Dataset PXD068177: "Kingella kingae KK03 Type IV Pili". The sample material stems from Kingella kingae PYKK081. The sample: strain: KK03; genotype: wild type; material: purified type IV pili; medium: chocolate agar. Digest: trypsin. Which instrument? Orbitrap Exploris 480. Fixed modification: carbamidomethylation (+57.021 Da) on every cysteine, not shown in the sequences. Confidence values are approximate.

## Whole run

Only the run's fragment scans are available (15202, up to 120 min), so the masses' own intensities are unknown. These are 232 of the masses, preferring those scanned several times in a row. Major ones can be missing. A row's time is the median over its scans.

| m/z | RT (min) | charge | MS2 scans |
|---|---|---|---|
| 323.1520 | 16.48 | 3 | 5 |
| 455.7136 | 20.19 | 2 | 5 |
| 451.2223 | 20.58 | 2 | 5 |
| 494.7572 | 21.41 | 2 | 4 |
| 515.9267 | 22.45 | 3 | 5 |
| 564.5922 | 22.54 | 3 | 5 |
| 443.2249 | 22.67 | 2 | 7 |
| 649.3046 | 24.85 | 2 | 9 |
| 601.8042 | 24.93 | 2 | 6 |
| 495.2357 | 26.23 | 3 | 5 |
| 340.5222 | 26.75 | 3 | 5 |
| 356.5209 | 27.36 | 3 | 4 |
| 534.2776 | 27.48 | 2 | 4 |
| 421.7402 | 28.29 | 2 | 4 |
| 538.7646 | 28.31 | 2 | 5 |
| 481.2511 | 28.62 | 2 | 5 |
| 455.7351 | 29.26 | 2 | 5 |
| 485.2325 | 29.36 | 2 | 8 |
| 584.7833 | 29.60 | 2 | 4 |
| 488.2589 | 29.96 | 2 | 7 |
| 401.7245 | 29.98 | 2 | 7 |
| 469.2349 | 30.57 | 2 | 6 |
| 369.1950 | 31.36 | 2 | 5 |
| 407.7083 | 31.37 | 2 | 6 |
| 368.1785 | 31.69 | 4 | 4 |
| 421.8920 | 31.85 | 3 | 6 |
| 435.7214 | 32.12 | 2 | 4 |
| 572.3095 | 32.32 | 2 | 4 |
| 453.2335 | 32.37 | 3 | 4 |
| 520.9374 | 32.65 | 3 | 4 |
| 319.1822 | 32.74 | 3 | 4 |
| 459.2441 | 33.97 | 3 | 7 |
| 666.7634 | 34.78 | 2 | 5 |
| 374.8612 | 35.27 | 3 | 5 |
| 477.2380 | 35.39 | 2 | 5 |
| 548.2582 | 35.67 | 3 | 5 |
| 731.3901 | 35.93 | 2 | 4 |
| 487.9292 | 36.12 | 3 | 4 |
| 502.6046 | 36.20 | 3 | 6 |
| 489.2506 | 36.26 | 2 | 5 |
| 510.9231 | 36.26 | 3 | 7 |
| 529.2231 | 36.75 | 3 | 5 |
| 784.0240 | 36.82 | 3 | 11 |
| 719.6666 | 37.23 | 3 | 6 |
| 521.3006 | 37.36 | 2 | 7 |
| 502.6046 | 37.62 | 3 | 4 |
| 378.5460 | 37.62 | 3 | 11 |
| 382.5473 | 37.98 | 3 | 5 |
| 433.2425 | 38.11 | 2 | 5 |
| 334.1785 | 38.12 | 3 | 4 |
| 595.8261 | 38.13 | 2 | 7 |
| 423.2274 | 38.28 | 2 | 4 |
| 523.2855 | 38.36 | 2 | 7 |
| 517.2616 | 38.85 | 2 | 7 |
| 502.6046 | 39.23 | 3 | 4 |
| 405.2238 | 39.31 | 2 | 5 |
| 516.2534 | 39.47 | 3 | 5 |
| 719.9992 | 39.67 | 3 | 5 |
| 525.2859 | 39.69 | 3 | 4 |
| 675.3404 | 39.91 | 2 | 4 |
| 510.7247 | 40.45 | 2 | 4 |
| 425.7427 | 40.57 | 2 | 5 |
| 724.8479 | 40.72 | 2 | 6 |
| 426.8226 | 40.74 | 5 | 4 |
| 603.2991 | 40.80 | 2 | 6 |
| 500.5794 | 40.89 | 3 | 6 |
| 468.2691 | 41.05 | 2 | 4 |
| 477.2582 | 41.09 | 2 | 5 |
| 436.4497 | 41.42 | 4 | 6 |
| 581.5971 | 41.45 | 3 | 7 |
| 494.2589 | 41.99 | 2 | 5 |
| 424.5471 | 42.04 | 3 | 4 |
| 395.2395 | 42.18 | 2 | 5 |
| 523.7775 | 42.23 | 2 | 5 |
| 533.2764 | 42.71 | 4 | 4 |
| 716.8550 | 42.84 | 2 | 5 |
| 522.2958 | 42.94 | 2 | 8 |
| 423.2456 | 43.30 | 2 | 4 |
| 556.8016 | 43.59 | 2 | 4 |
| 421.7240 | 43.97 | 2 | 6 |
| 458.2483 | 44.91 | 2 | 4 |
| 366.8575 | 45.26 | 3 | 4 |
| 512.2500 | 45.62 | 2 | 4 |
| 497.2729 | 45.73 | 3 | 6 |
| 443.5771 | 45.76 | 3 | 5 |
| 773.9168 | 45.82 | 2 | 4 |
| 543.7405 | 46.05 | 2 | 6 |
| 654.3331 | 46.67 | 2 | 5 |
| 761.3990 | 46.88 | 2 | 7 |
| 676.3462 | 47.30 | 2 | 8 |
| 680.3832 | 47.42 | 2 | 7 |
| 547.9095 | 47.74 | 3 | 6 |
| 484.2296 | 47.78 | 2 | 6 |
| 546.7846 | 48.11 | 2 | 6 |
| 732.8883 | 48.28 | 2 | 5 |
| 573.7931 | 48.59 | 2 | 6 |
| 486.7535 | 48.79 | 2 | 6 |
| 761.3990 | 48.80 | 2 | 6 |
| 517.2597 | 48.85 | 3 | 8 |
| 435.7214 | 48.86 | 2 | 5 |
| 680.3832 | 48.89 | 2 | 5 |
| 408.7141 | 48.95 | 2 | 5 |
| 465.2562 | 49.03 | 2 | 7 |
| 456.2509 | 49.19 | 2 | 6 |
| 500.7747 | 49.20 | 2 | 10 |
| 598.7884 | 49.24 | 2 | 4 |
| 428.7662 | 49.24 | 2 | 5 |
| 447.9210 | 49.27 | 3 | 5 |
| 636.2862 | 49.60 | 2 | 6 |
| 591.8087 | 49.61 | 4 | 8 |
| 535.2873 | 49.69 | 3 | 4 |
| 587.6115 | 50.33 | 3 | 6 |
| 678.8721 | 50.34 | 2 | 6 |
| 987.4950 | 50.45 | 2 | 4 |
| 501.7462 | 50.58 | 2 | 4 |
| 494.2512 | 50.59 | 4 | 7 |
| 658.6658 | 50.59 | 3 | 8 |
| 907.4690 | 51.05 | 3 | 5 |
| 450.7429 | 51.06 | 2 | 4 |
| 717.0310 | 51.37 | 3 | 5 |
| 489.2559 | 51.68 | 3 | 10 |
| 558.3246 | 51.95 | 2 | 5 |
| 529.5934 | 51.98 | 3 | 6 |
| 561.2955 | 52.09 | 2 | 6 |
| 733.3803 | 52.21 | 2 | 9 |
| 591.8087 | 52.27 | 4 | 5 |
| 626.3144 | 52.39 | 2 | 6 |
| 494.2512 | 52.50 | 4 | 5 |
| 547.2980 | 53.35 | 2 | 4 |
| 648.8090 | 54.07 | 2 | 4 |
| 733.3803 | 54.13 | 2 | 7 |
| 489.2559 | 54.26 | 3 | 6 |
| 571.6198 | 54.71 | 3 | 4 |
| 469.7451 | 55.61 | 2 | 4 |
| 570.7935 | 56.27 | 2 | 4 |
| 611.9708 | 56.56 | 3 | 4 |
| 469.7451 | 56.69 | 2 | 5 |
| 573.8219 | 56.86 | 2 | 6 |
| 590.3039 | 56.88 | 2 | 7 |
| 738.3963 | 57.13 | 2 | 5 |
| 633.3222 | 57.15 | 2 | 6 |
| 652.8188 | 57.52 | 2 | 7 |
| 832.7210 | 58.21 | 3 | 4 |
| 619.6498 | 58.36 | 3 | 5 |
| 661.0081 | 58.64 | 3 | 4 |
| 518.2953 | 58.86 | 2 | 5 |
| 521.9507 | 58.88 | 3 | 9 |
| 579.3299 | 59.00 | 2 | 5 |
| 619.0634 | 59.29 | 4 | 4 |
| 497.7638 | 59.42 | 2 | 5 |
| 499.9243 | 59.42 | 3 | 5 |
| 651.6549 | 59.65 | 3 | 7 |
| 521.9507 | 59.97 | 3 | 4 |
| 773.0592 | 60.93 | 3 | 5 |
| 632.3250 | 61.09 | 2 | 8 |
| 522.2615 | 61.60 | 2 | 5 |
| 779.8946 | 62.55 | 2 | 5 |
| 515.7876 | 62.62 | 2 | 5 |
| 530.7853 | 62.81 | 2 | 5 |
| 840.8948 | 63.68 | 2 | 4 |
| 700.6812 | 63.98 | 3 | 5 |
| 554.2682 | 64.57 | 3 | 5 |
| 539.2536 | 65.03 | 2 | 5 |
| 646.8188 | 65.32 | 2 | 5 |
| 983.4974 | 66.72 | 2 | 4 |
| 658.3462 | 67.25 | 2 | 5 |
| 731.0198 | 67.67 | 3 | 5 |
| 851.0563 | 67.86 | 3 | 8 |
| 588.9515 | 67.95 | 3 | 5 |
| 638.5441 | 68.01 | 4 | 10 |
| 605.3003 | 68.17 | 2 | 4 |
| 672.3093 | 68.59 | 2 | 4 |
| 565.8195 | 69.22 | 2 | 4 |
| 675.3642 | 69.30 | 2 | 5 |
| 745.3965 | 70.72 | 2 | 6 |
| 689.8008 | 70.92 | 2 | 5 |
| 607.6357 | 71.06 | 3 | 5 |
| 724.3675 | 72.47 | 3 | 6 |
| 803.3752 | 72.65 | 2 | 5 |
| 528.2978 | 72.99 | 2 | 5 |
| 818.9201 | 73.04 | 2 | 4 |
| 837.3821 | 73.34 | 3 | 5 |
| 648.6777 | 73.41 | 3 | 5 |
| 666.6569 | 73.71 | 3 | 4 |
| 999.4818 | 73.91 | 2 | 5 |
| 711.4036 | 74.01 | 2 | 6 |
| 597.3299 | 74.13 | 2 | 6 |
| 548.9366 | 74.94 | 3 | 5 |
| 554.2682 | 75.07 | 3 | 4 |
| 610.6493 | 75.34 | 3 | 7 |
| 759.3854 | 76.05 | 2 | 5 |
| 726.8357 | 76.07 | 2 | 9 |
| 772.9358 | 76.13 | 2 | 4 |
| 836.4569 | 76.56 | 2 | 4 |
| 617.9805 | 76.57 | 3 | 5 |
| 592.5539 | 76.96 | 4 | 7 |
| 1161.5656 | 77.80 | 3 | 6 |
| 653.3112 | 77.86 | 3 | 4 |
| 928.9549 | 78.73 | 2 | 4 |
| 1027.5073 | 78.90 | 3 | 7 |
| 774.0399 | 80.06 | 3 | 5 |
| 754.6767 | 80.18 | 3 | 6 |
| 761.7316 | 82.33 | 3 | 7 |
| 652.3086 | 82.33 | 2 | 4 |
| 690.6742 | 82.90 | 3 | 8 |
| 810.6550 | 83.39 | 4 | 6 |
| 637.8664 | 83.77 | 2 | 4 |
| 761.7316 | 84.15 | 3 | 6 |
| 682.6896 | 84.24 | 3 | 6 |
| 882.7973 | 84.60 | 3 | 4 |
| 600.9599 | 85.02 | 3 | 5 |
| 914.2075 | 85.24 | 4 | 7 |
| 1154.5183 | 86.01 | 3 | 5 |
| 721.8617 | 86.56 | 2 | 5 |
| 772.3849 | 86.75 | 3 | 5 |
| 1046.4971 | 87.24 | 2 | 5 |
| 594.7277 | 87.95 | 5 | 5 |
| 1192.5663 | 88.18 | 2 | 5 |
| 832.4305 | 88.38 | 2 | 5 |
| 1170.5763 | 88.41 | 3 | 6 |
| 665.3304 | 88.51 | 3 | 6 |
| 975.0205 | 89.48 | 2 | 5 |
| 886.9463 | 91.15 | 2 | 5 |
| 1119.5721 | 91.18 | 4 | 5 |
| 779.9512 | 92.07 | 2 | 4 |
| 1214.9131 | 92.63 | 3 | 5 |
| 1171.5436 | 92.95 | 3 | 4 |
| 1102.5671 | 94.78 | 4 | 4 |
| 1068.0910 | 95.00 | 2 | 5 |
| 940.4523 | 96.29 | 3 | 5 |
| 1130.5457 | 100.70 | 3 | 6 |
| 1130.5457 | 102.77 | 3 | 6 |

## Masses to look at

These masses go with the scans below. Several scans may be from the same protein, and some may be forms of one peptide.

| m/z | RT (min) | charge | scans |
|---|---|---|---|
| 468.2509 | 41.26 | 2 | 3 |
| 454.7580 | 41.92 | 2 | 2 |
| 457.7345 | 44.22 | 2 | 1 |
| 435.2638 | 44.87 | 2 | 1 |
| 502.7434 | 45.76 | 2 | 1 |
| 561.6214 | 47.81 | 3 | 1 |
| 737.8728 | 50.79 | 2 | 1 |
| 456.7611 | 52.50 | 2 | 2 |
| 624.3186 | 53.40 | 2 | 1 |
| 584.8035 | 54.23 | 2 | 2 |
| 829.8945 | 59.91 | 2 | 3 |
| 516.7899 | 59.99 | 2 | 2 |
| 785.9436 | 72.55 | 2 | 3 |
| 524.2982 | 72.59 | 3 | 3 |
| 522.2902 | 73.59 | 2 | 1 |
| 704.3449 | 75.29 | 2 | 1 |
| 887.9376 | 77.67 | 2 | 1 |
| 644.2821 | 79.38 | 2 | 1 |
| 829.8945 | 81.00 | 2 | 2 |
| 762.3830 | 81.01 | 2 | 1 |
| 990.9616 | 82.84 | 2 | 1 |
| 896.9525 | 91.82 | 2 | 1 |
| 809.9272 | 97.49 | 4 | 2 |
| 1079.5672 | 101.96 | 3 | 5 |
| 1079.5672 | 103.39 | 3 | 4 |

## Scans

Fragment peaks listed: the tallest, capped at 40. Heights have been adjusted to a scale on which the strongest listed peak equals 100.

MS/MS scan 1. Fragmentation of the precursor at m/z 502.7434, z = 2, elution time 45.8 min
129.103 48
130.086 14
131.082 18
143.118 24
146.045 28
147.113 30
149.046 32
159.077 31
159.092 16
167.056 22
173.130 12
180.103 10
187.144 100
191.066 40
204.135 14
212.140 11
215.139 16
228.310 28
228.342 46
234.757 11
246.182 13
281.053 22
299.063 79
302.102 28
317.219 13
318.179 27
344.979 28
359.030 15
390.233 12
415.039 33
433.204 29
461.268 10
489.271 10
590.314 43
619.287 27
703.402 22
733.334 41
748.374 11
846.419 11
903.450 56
Peak identities: {"129.10": "y1-H2O", "130.09": "y1-NH3", "131.08": "a2", "147.11": "y1", "159.08": "b2", "159.09": "Imm-W", "204.14": "y2", "318.18": "y3", "433.20": "y4", "619.29": "y5", "733.33": "y6", "846.42": "y7", "903.45": "y8"}
Candidate peptides: {"TGLNWDNGK": "99%"}
Protein: Colicin I receptor (cirA, A0AAX2J524)

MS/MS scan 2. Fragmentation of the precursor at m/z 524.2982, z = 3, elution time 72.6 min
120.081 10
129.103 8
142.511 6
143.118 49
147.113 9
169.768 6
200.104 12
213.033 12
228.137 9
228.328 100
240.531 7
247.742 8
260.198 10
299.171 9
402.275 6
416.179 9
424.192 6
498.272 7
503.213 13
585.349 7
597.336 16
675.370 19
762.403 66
Peak identities: {"129.10": "y1-H2O", "143.12": "a2", "147.11": "y1", "200.10": "internal QA", "228.14": "internal GAV", "260.20": "y2", "299.17": "b3", "402.28": "y4", "498.27": "b6", "597.34": "b7", "675.37": "y7", "762.40": "y8"}
Candidate peptides: {"GIQAGAVLVSGSEAAIK": "99%"}
Protein: Large ribosomal subunit protein uL2 (rplB, A0AAX2J225)

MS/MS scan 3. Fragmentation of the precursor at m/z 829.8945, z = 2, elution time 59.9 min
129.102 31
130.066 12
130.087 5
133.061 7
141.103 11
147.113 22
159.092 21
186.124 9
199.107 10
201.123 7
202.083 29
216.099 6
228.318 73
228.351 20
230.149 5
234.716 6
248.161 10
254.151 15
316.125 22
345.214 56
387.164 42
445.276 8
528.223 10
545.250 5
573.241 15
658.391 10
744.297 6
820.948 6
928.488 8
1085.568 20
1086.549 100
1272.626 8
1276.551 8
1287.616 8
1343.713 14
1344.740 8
Peak identities: no ion series assigned
Candidate peptides: unassigned

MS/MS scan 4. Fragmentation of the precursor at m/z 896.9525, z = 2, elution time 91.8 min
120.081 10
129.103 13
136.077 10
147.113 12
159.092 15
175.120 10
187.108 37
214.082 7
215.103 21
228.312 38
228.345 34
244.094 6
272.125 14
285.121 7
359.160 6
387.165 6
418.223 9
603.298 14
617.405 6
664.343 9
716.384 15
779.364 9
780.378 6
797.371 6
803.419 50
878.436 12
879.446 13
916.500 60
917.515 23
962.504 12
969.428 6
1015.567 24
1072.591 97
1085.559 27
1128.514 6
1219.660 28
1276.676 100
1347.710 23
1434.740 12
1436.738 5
Peak identities: {"120.08": "Imm-F", "159.09": "Imm-W", "175.12": "y1", "187.11": "a2", "215.10": "b2", "272.13": "b3", "359.16": "b4", "418.22": "y3", "603.30": "y5", "716.38": "y6", "803.42": "y7", "916.50": "y8", "1015.57": "y9", "1072.59": "y10", "1219.66": "y11", "1276.68": "y12", "1347.71": "y13", "1434.74": "y14"}
Candidate peptides: {"DVGSSAGFGVLSLNAGWR": "99%"}
Protein: Colicin I receptor (cirA, A0AAX2J524)

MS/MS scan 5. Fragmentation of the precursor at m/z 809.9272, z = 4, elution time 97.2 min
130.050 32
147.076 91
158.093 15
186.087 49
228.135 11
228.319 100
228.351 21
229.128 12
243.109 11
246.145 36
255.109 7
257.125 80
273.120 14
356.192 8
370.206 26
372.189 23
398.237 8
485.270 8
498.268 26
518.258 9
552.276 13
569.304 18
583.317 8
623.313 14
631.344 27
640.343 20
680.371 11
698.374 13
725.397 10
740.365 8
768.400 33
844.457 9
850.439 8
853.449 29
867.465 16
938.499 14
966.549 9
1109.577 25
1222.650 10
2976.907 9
Peak identities: {"130.05": "y1-NH3", "147.08": "y1", "158.09": "a2", "186.09": "b2", "228.14": "y2-H2O", "229.13": "a3", "243.11": "internal AGN", "246.15": "y2", "255.11": "internal GSQ-H2O", "257.13": "b3", "273.12": "internal GSQ", "356.19": "y3-H2O", "370.21": "b4", "372.19": "internal GSQV", "398.24": "internal GNLL", "498.27": "b6", "518.26": "y5", "552.28": "b7-NH3", "569.30": "b7", "623.31": "b8-NH3", "631.34": "y6", "640.34": "b8", "768.40": "b10", "844.46": "y9", "850.44": "b11-NH3", "867.47": "b11", "938.50": "b12", "1109.58": "b14", "1222.65": "b15"}
Candidate peptides: {"NAAIGAAAGAVAGNLLGGDTGSTLGGAALGGVIGSQVQ": "90%"}
Protein: Lipoprotein (NCTC10529_00306, A0AAX2J1F9)

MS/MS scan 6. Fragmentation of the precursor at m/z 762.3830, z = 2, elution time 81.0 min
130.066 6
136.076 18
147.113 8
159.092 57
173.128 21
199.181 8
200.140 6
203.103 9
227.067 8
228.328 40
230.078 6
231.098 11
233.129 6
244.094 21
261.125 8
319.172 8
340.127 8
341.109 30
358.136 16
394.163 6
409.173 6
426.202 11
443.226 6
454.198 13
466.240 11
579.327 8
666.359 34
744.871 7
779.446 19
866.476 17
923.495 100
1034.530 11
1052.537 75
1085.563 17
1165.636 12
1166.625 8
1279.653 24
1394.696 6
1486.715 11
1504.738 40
Peak identities: {"227.07": "b2-NH3", "230.08": "internal DN", "244.09": "b2", "319.17": "y3", "340.13": "b3-H2O", "341.11": "b3-NH3", "358.14": "b3", "454.20": "b4-NH3", "466.24": "y4", "579.33": "y5", "666.36": "y6", "779.45": "y7", "866.48": "y8", "923.50": "y9", "1034.53": "y10-H2O", "1052.54": "y10", "1165.64": "y11", "1279.65": "y12", "1394.70": "y13"}
Candidate peptides: {"QDNLEGSISLFGSR isolated at M+1": "99%"}
Protein: Colicin I receptor (cirA, A0AAX2J524)

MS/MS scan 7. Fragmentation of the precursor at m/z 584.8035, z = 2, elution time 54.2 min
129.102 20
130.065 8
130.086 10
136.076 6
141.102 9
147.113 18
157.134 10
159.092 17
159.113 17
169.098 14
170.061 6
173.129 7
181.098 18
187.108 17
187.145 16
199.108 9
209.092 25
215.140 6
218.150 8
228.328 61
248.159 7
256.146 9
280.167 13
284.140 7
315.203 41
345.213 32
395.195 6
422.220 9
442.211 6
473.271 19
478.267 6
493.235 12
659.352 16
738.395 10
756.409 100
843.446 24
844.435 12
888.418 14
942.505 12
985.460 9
Peak identities: {"129.10": "y1-H2O", "130.09": "y1-NH3", "141.10": "internal PA-CO", "147.11": "y1", "159.09": "Imm-W", "159.11": "internal VS-CO", "169.10": "internal PA", "187.11": "internal VS", "199.11": "a2", "209.09": "b2-H2O", "218.15": "y2", "256.15": "internal PW-CO", "284.14": "internal PW", "315.20": "y3", "395.20": "b4-H2O", "422.22": "y8^2+", "442.21": "internal PWGT", "473.27": "y5", "659.35": "y6", "738.40": "y7-H2O", "756.41": "y7", "843.45": "y8", "942.51": "y9"}
Candidate peptides: {"EPVSPWGTPAK": "99%"}
Protein: Large ribosomal subunit protein uL2 (rplB, A0AAX2J225)

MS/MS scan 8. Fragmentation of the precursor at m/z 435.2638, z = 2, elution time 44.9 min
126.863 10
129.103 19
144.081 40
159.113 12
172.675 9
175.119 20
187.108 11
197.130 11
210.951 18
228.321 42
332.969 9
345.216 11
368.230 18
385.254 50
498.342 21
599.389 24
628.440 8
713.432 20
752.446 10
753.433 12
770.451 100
Peak identities: {"129.10": "a2", "175.12": "y1", "368.23": "y3-NH3", "385.25": "y3", "498.34": "y4", "599.39": "y5", "713.43": "y6", "752.45": "y7-H2O", "753.43": "y7-NH3", "770.45": "y7"}
Candidate peptides: {"VGNTLPIR": "99%"}
Protein: Large ribosomal subunit protein uL2 (rplB, A0AAX2J225)

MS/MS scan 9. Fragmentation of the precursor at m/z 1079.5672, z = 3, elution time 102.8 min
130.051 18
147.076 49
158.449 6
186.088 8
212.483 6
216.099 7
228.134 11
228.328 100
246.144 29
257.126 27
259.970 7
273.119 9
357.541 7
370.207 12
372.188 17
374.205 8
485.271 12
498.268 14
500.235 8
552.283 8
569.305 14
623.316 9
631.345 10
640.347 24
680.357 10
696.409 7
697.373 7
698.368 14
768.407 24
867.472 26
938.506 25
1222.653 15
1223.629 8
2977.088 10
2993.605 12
The same neutral mass as scan 5, in a different charge state, but 6 min later. Recurring here: that scan's b8, b10, b11, b12, b15, y1, y2 and y6.
Peak identities: {"130.05": "y1-NH3", "147.08": "y1", "186.09": "b2", "216.10": "internal SQ", "228.13": "y2-H2O", "246.14": "y2", "257.13": "b3", "273.12": "internal GSQ", "370.21": "b4", "372.19": "internal GSQV", "374.21": "y3", "498.27": "b6", "552.28": "b7-NH3", "569.31": "b7", "623.32": "b8-NH3", "631.35": "y6", "640.35": "b8", "697.37": "b9", "768.41": "b10", "867.47": "b11", "938.51": "b12", "1222.65": "b15"}
Candidate peptides: {"NAAIGAAAGAVAGNLLGGDTGSTLGGAALGGVIGSQVQ": "90%"}
Protein: Lipoprotein (NCTC10529_00306, A0AAX2J1F9)

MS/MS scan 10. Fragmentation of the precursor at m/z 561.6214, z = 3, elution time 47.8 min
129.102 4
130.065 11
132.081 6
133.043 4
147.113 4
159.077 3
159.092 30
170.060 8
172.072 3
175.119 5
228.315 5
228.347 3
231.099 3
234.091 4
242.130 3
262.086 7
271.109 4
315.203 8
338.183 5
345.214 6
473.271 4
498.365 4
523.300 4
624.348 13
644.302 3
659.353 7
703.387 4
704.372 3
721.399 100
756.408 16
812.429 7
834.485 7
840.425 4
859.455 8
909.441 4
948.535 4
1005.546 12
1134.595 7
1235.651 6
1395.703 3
Compared with scan 7, this peptide measures about 514.25 Da heavier. Shared peaks include that scan's y1, y3, y5, y6 and y7.
Peak identities: {"129.10": "y1-H2O", "147.11": "y1", "159.08": "b2", "159.09": "Imm-W", "315.20": "y3", "473.27": "y5", "644.30": "b6", "659.35": "y6", "756.41": "y7", "812.43": "a8", "840.43": "b8", "909.44": "b9-H2O"}
Candidate peptides: {"TGEAREPVSPWGTPAK": "99%"}
Protein: Large ribosomal subunit protein uL2 (rplB, A0AAX2J225)

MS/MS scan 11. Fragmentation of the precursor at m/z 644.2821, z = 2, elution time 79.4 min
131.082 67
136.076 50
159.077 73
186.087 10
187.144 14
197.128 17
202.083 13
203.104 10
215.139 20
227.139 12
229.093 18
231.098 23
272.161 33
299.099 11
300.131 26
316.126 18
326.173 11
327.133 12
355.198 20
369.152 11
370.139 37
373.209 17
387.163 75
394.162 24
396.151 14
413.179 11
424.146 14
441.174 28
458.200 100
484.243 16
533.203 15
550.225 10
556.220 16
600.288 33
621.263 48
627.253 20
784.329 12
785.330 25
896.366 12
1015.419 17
Peak identities: no ion series assigned
Candidate peptides: no reliable match

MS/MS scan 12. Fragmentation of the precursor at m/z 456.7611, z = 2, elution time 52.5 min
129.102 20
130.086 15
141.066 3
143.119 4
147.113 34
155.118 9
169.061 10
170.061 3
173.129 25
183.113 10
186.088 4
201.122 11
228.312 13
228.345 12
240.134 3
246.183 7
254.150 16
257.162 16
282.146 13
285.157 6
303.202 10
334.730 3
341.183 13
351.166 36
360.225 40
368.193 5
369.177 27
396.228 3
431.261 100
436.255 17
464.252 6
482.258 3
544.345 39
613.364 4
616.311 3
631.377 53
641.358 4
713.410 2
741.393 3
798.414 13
Peak identities: no ion series assigned
Candidate peptides: no reliable match

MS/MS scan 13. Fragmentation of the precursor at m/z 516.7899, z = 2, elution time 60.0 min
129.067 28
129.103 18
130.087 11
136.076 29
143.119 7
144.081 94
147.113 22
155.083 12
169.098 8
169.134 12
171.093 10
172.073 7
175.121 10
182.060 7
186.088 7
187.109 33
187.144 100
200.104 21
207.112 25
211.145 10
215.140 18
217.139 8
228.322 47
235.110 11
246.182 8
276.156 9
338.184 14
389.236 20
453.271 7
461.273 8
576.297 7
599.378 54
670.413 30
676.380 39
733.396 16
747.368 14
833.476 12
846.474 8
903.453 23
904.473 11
Peak identities: {"129.07": "b2", "129.10": "y1-H2O", "130.09": "y1-NH3", "136.08": "Imm-Y", "147.11": "y1", "200.10": "b3", "276.16": "y2", "389.24": "y3", "453.27": "internal PLLE", "599.38": "y5", "670.41": "y6", "833.48": "y7"}
Candidate peptides: {"GAAYAPLLEK": "99%"}
Protein: Large ribosomal subunit protein uL2 (rplB, A0AAX2J225)

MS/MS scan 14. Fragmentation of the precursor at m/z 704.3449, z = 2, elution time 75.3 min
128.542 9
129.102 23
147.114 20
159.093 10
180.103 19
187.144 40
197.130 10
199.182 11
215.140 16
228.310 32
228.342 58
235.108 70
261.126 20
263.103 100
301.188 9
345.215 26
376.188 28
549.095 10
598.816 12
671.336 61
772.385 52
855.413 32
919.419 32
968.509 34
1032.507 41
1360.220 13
Peak identities: {"129.10": "y1-H2O", "147.11": "y1", "235.11": "a2", "261.13": "internal LM(+15.99)", "263.10": "b2", "301.19": "y3", "376.19": "b3", "671.34": "y7", "772.39": "y8", "919.42": "y9", "968.51": "y10-CH4SO", "1032.51": "y10"}
Candidate peptides: {"DFILM(+15.99)TPDASGPK": "99%"}
Protein: Colicin I receptor (cirA, A0AAX2J524)

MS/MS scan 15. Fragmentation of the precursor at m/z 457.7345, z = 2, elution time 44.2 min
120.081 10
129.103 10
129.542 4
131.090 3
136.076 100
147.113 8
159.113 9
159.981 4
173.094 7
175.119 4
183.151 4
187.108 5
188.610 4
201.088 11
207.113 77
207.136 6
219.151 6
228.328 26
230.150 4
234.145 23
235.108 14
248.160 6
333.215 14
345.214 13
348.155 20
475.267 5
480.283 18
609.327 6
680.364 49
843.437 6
Peak identities: {"120.08": "Imm-F", "129.10": "y1-H2O", "136.08": "Imm-Y", "147.11": "y1", "159.11": "internal VS-CO", "173.09": "internal AE-CO", "187.11": "internal VS", "201.09": "internal AE", "207.11": "a2", "234.15": "y2", "235.11": "b2", "333.22": "y3", "348.16": "internal AEF", "480.28": "y4", "609.33": "y5", "680.36": "y6"}
Candidate peptides: {"AYAEFVSK": "99%"}
Protein: Colicin I receptor (cirA, A0AAX2J524)

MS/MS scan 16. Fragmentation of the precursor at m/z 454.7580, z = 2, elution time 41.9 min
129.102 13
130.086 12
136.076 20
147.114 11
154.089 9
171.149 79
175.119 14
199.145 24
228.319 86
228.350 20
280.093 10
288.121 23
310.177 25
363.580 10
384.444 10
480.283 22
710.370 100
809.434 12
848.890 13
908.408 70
Peak identities: {"129.10": "y1-H2O", "130.09": "y1-NH3", "136.08": "Imm-Y", "147.11": "y1", "171.15": "a2", "199.15": "b2", "288.12": "internal TEG", "310.18": "y2", "480.28": "y4", "710.37": "y6", "809.43": "y7"}
Candidate peptides: {"VVTEGLYK": "99%"}
Protein: Large ribosomal subunit protein uL2 (rplB, A0AAX2J225)

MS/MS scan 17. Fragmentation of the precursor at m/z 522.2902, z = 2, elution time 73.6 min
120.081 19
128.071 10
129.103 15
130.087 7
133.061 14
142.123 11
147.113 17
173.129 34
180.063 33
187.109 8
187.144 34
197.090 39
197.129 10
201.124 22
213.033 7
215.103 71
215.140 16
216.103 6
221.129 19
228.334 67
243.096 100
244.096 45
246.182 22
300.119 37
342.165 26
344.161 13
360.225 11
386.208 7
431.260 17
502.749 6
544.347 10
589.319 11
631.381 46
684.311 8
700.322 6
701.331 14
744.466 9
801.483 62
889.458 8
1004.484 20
Peak identities: no ion series assigned
Candidate peptides: unidentified

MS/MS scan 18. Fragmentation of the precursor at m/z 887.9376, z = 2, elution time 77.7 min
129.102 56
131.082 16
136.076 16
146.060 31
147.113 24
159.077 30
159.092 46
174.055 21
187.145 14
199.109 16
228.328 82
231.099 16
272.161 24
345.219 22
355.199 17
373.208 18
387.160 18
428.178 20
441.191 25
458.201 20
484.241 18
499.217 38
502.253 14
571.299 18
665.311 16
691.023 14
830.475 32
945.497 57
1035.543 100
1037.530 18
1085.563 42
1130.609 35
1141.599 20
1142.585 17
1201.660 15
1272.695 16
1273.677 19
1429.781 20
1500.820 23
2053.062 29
Peak identities: no ion series assigned
Candidate peptides: no reliable match

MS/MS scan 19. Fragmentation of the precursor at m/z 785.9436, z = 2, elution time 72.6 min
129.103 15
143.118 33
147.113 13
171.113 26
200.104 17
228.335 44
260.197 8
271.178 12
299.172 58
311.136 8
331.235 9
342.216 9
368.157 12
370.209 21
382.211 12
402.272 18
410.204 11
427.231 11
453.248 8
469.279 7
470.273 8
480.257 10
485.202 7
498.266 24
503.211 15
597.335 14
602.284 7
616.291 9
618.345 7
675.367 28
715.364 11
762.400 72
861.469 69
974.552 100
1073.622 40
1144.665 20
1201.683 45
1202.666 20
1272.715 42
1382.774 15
Same neutral mass as scan 2, in a different charge state and at about the same time. Recurring here: scan 2's b3, b6, b7, y1, y2, y4, y7 and y8.
Peak identities: {"129.10": "y1-H2O", "143.12": "a2", "147.11": "y1", "171.11": "b2", "200.10": "internal QA", "260.20": "y2", "271.18": "a3", "299.17": "b3", "331.24": "y3", "342.22": "a4", "370.21": "b4", "402.27": "y4", "410.20": "b5-NH3", "427.23": "b5", "470.27": "a6", "480.26": "b6-H2O", "498.27": "b6", "597.34": "b7", "618.35": "y6", "675.37": "y7", "762.40": "y8", "861.47": "y9", "974.55": "y10", "1073.62": "y11", "1144.67": "y12", "1201.68": "y13", "1272.72": "y14", "1382.77": "y15-H2O"}
Candidate peptides: {"GIQAGAVLVSGSEAAIK": "99%"}
Protein: Large ribosomal subunit protein uL2 (rplB, A0AAX2J225)

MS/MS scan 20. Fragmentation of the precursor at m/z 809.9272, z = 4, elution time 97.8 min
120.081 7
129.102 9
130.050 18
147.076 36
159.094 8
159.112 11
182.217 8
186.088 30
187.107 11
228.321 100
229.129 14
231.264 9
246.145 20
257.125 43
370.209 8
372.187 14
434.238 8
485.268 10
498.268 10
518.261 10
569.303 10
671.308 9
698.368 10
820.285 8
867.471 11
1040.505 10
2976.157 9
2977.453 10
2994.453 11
Same precursor as scan 5. Shared peaks include scan 5's b3, b4, b6, b7, b11, y1, y2 and y5.
Peak identities: {"130.05": "y1-NH3", "147.08": "y1", "186.09": "b2", "229.13": "a3", "246.15": "y2", "257.13": "b3", "370.21": "b4", "372.19": "internal GSQV", "498.27": "b6", "518.26": "y5", "569.30": "b7", "867.47": "b11"}
Candidate peptides: {"NAAIGAAAGAVAGNLLGGDTGSTLGGAALGGVIGSQVQ": "60%"}
Protein: Lipoprotein (NCTC10529_00306, A0AAX2J1F9), if the peptide is right

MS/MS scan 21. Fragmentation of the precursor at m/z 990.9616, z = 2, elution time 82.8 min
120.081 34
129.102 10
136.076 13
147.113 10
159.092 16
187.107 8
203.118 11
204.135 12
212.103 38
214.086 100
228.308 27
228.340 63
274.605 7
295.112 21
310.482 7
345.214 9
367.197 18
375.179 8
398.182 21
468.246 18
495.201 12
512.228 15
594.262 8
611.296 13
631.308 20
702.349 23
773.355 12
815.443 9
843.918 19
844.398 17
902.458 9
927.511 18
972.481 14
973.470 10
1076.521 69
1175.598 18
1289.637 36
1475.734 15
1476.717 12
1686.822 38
Peak identities: {"120.08": "Imm-F", "129.10": "y1-H2O", "136.08": "Imm-Y", "147.11": "y1", "159.09": "Imm-W", "187.11": "y2-NH3", "204.14": "y2", "212.10": "internal PN", "295.11": "b2", "367.20": "y3", "398.18": "internal PNW", "468.25": "y4", "512.23": "internal PNWN", "611.30": "internal PNWNV", "631.31": "y5", "702.35": "y6", "815.44": "y7", "843.92": "y15^2+", "902.46": "y8", "972.48": "y9-NH3", "1076.52": "y10", "1175.60": "y11", "1289.64": "y12", "1475.73": "y13", "1686.82": "y15"}
Candidate peptides: {"FM(+15.99)PNWNVSSSLAYTYGK": "99%"}
Protein: Colicin I receptor (cirA, A0AAX2J524)

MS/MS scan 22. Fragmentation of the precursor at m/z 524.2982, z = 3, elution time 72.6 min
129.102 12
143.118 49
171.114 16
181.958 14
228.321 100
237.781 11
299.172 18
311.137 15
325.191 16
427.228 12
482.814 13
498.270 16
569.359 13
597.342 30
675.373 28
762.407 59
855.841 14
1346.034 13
The same precursor as scan 2 and at about the same time. Recurring here: that scan's b3, b6, b7, y7 and y8.
Peak identities: {"129.10": "y1-H2O", "143.12": "a2", "171.11": "b2", "299.17": "b3", "427.23": "b5", "498.27": "b6", "597.34": "b7", "675.37": "y7", "762.41": "y8"}
Candidate peptides: {"GIQAGAVLVSGSEAAIK": "90%"}
Protein: Large ribosomal subunit protein uL2 (rplB, A0AAX2J225)

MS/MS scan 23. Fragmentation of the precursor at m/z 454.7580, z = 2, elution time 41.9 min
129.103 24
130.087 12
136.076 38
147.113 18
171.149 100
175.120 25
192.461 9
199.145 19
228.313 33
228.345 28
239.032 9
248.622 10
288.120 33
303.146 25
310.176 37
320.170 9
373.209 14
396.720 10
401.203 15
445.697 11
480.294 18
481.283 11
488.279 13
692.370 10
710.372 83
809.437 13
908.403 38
Same precursor as scan 16 and at about the same time. The peaks in common include scan 16's b2, y1, y2, y6 and y7.
Peak identities: {"129.10": "y1-H2O", "130.09": "y1-NH3", "136.08": "Imm-Y", "147.11": "y1", "171.15": "a2", "199.15": "b2", "288.12": "internal TEG", "310.18": "y2", "401.20": "internal TEGL", "692.37": "y6-H2O", "710.37": "y6", "809.44": "y7"}
Candidate peptides: {"VVTEGLYK": "95%"}
Protein: Large ribosomal subunit protein uL2 (rplB, A0AAX2J225)

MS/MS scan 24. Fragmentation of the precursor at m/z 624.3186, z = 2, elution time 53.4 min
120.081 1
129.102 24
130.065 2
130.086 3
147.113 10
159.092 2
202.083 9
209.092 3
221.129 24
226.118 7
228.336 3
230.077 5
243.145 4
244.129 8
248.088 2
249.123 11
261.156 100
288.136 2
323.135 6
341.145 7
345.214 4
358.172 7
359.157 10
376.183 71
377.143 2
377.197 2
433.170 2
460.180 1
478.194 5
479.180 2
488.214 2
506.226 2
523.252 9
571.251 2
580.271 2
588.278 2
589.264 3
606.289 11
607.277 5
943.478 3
Peak identities: {"129.10": "y1-H2O", "130.09": "y1-NH3", "147.11": "y1", "226.12": "b3-H2O", "244.13": "b3"}
Candidate peptides: {"VSGLLVCDEAGK": "25%"}
Protein: Arabinose 5-phosphate isomerase KdsD (kdsD_1, A0AAX2J3X8), if the peptide is right

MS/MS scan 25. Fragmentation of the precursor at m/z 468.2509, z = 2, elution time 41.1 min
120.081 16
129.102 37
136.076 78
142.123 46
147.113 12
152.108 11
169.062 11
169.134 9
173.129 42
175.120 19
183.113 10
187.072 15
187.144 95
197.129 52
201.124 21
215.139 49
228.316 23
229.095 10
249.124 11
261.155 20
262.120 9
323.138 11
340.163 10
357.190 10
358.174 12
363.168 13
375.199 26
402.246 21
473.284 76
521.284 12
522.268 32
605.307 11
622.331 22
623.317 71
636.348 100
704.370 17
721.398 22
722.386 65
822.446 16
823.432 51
Peak identities: {"136.08": "Imm-Y", "169.06": "b2-H2O", "175.12": "y1", "187.07": "b2", "363.17": "internal YAQ", "402.25": "y3", "473.28": "y4", "636.35": "y5"}
Candidate peptides: {"EGIYAQVR": "99%"}
Protein: Large ribosomal subunit protein uL2 (rplB, A0AAX2J225)
Apparently also in the isolation window: ITVTFNNK, charge 2, m/z 468.76; its peaks: y1 147.11, b2 215.14, y2 261.16, y3 375.20, y4 522.27, y5 623.32, y6 722.39, y7 823.43

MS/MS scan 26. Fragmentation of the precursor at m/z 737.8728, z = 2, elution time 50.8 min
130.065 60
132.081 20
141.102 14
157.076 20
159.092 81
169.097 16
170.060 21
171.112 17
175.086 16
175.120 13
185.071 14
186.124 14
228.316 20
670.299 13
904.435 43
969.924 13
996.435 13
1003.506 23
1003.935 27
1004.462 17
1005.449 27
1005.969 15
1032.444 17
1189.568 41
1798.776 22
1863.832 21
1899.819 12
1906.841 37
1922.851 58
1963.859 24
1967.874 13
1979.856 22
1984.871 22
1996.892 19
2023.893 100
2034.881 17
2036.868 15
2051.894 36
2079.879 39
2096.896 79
Peak identities: {"904.44": "y8", "1003.51": "y9", "1189.57": "y11"}
Candidate peptides: {"ATIGEVGNEEQSLK": "60%"}
Protein: Large ribosomal subunit protein uL2 (rplB, A0AAX2J225), if the peptide is right

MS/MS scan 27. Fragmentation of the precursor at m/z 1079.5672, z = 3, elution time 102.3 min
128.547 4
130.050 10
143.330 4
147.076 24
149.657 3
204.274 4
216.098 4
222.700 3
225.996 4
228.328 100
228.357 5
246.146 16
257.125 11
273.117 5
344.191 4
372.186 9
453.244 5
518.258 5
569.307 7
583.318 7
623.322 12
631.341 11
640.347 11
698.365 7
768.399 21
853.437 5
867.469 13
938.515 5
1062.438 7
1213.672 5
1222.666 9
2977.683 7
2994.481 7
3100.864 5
The same precursor as scan 9. The peaks in common include that scan's b8, b10, b11, b12, b15, y1, y2 and y6.
Peak identities: {"130.05": "y1-NH3", "147.08": "y1", "216.10": "internal SQ", "246.15": "y2", "257.13": "b3", "372.19": "internal GSQV", "518.26": "y5", "569.31": "b7", "623.32": "b8-NH3", "631.34": "y6", "640.35": "b8", "768.40": "b10", "867.47": "b11", "938.52": "b12", "1213.67": "y14", "1222.67": "b15"}
Candidate peptides: {"NAAIGAAAGAVAGNLLGGDTGSTLGGAALGGVIGSQVQ": "90%"}
Protein: Lipoprotein (NCTC10529_00306, A0AAX2J1F9)

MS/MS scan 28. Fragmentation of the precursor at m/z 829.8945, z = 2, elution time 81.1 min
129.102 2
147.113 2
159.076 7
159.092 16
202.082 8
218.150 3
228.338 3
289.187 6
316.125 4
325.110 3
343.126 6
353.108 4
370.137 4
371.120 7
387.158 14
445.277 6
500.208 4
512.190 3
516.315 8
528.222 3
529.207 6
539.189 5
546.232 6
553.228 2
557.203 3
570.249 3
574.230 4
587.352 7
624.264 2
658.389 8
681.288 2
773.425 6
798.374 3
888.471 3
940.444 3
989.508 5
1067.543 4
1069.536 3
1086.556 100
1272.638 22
Peak identities: no ion series assigned
Candidate peptides: none found

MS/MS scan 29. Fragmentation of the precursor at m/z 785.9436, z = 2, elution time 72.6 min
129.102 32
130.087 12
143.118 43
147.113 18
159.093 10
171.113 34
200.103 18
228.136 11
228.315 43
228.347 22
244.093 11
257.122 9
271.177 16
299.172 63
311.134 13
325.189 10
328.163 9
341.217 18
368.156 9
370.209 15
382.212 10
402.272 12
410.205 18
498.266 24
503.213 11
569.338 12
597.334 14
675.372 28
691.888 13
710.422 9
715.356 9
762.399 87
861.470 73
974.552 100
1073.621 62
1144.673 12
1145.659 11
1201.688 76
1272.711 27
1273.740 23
Same precursor as scan 19 and at about the same time. Recurring here: that scan's y7, y8, y9, y10, y11, y12, y13 and y14.
Peak identities: {"129.10": "y1-H2O", "130.09": "y1-NH3", "143.12": "a2", "147.11": "y1", "171.11": "b2", "200.10": "internal QA", "228.14": "internal GAV", "271.18": "a3", "299.17": "b3", "328.16": "internal QAGA", "341.22": "internal GAVL", "370.21": "b4", "402.27": "y4", "410.21": "b5-NH3", "498.27": "b6", "569.34": "a7", "597.33": "b7", "675.37": "y7", "691.89": "y15-H2O^2+", "710.42": "b8", "762.40": "y8", "861.47": "y9", "974.55": "y10", "1073.62": "y11", "1144.67": "y12", "1201.69": "y13", "1272.71": "y14"}
Candidate peptides: {"GIQAGAVLVSGSEAAIK": "99%"}
Protein: Large ribosomal subunit protein uL2 (rplB, A0AAX2J225)

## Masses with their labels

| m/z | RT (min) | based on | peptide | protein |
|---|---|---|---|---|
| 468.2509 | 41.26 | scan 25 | EGIYAQVR | rplB |
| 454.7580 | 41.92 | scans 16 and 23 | VVTEGLYK | rplB |
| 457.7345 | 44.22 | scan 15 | AYAEFVSK | cirA |
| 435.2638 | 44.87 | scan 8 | VGNTLPIR | rplB |
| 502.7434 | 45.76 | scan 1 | TGLNWDNGK | cirA |
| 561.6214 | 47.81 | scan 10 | TGEAREPVSPWGTPAK | rplB |
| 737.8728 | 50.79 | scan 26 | ATIGEVGNEEQSLK (uncertain) | rplB, if the peptide is right |
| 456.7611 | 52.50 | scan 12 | no label | - |
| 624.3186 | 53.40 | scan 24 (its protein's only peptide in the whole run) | VSGLLVCDEAGK (only a guess) | Arabinose 5-phosphate isomerase KdsD (A0AAX2J3X8), if the peptide is right (rests on one peptide) |
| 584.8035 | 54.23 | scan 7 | EPVSPWGTPAK | rplB |
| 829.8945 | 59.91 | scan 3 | no label | - |
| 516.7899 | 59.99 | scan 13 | GAAYAPLLEK | rplB |
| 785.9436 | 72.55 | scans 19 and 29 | GIQAGAVLVSGSEAAIK | rplB |
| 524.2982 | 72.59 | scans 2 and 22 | GIQAGAVLVSGSEAAIK | rplB |
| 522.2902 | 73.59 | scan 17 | no label | - |
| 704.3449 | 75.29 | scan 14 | DFILM(+15.99)TPDASGPK | cirA |
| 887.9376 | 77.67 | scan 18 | no label | - |
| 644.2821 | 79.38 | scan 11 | no label | - |
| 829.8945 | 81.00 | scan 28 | no label | - |
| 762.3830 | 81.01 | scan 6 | QDNLEGSISLFGSR isolated at M+1 | cirA |
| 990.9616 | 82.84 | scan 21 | FM(+15.99)PNWNVSSSLAYTYGK | cirA |
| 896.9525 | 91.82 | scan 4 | DVGSSAGFGVLSLNAGWR | cirA |
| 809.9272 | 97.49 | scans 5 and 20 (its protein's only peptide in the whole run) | NAAIGAAAGAVAGNLLGGDTGSTLGGAALGGVIGSQVQ | Lipoprotein (A0AAX2J1F9) (rests on one peptide) |
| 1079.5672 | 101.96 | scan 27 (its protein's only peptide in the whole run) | NAAIGAAAGAVAGNLLGGDTGSTLGGAALGGVIGSQVQ | Lipoprotein (A0AAX2J1F9) (rests on one peptide) |
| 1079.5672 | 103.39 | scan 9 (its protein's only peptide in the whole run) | NAAIGAAAGAVAGNLLGGDTGSTLGGAALGGVIGSQVQ | Lipoprotein (A0AAX2J1F9) (rests on one peptide) |

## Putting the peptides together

- Scans 1, 4, 6, 14, 15 and 21: 6 peptides of Colicin I receptor (cirA, A0AAX2J524). These scans cover residues 455-468, 471-483, 500-516, 534-542, 569-586 and 604-611 of its 639 residues.
- Scans 2, 7, 8, 10, 13, 16, 19, 22, 23, 25 and 29: 7 peptides of Large ribosomal subunit protein uL2 (rplB, A0AAX2J225). These scans cover residues 19-36, 109-133, 168-175 and 239-254 of its 277 residues. Scan 26 may belong here too.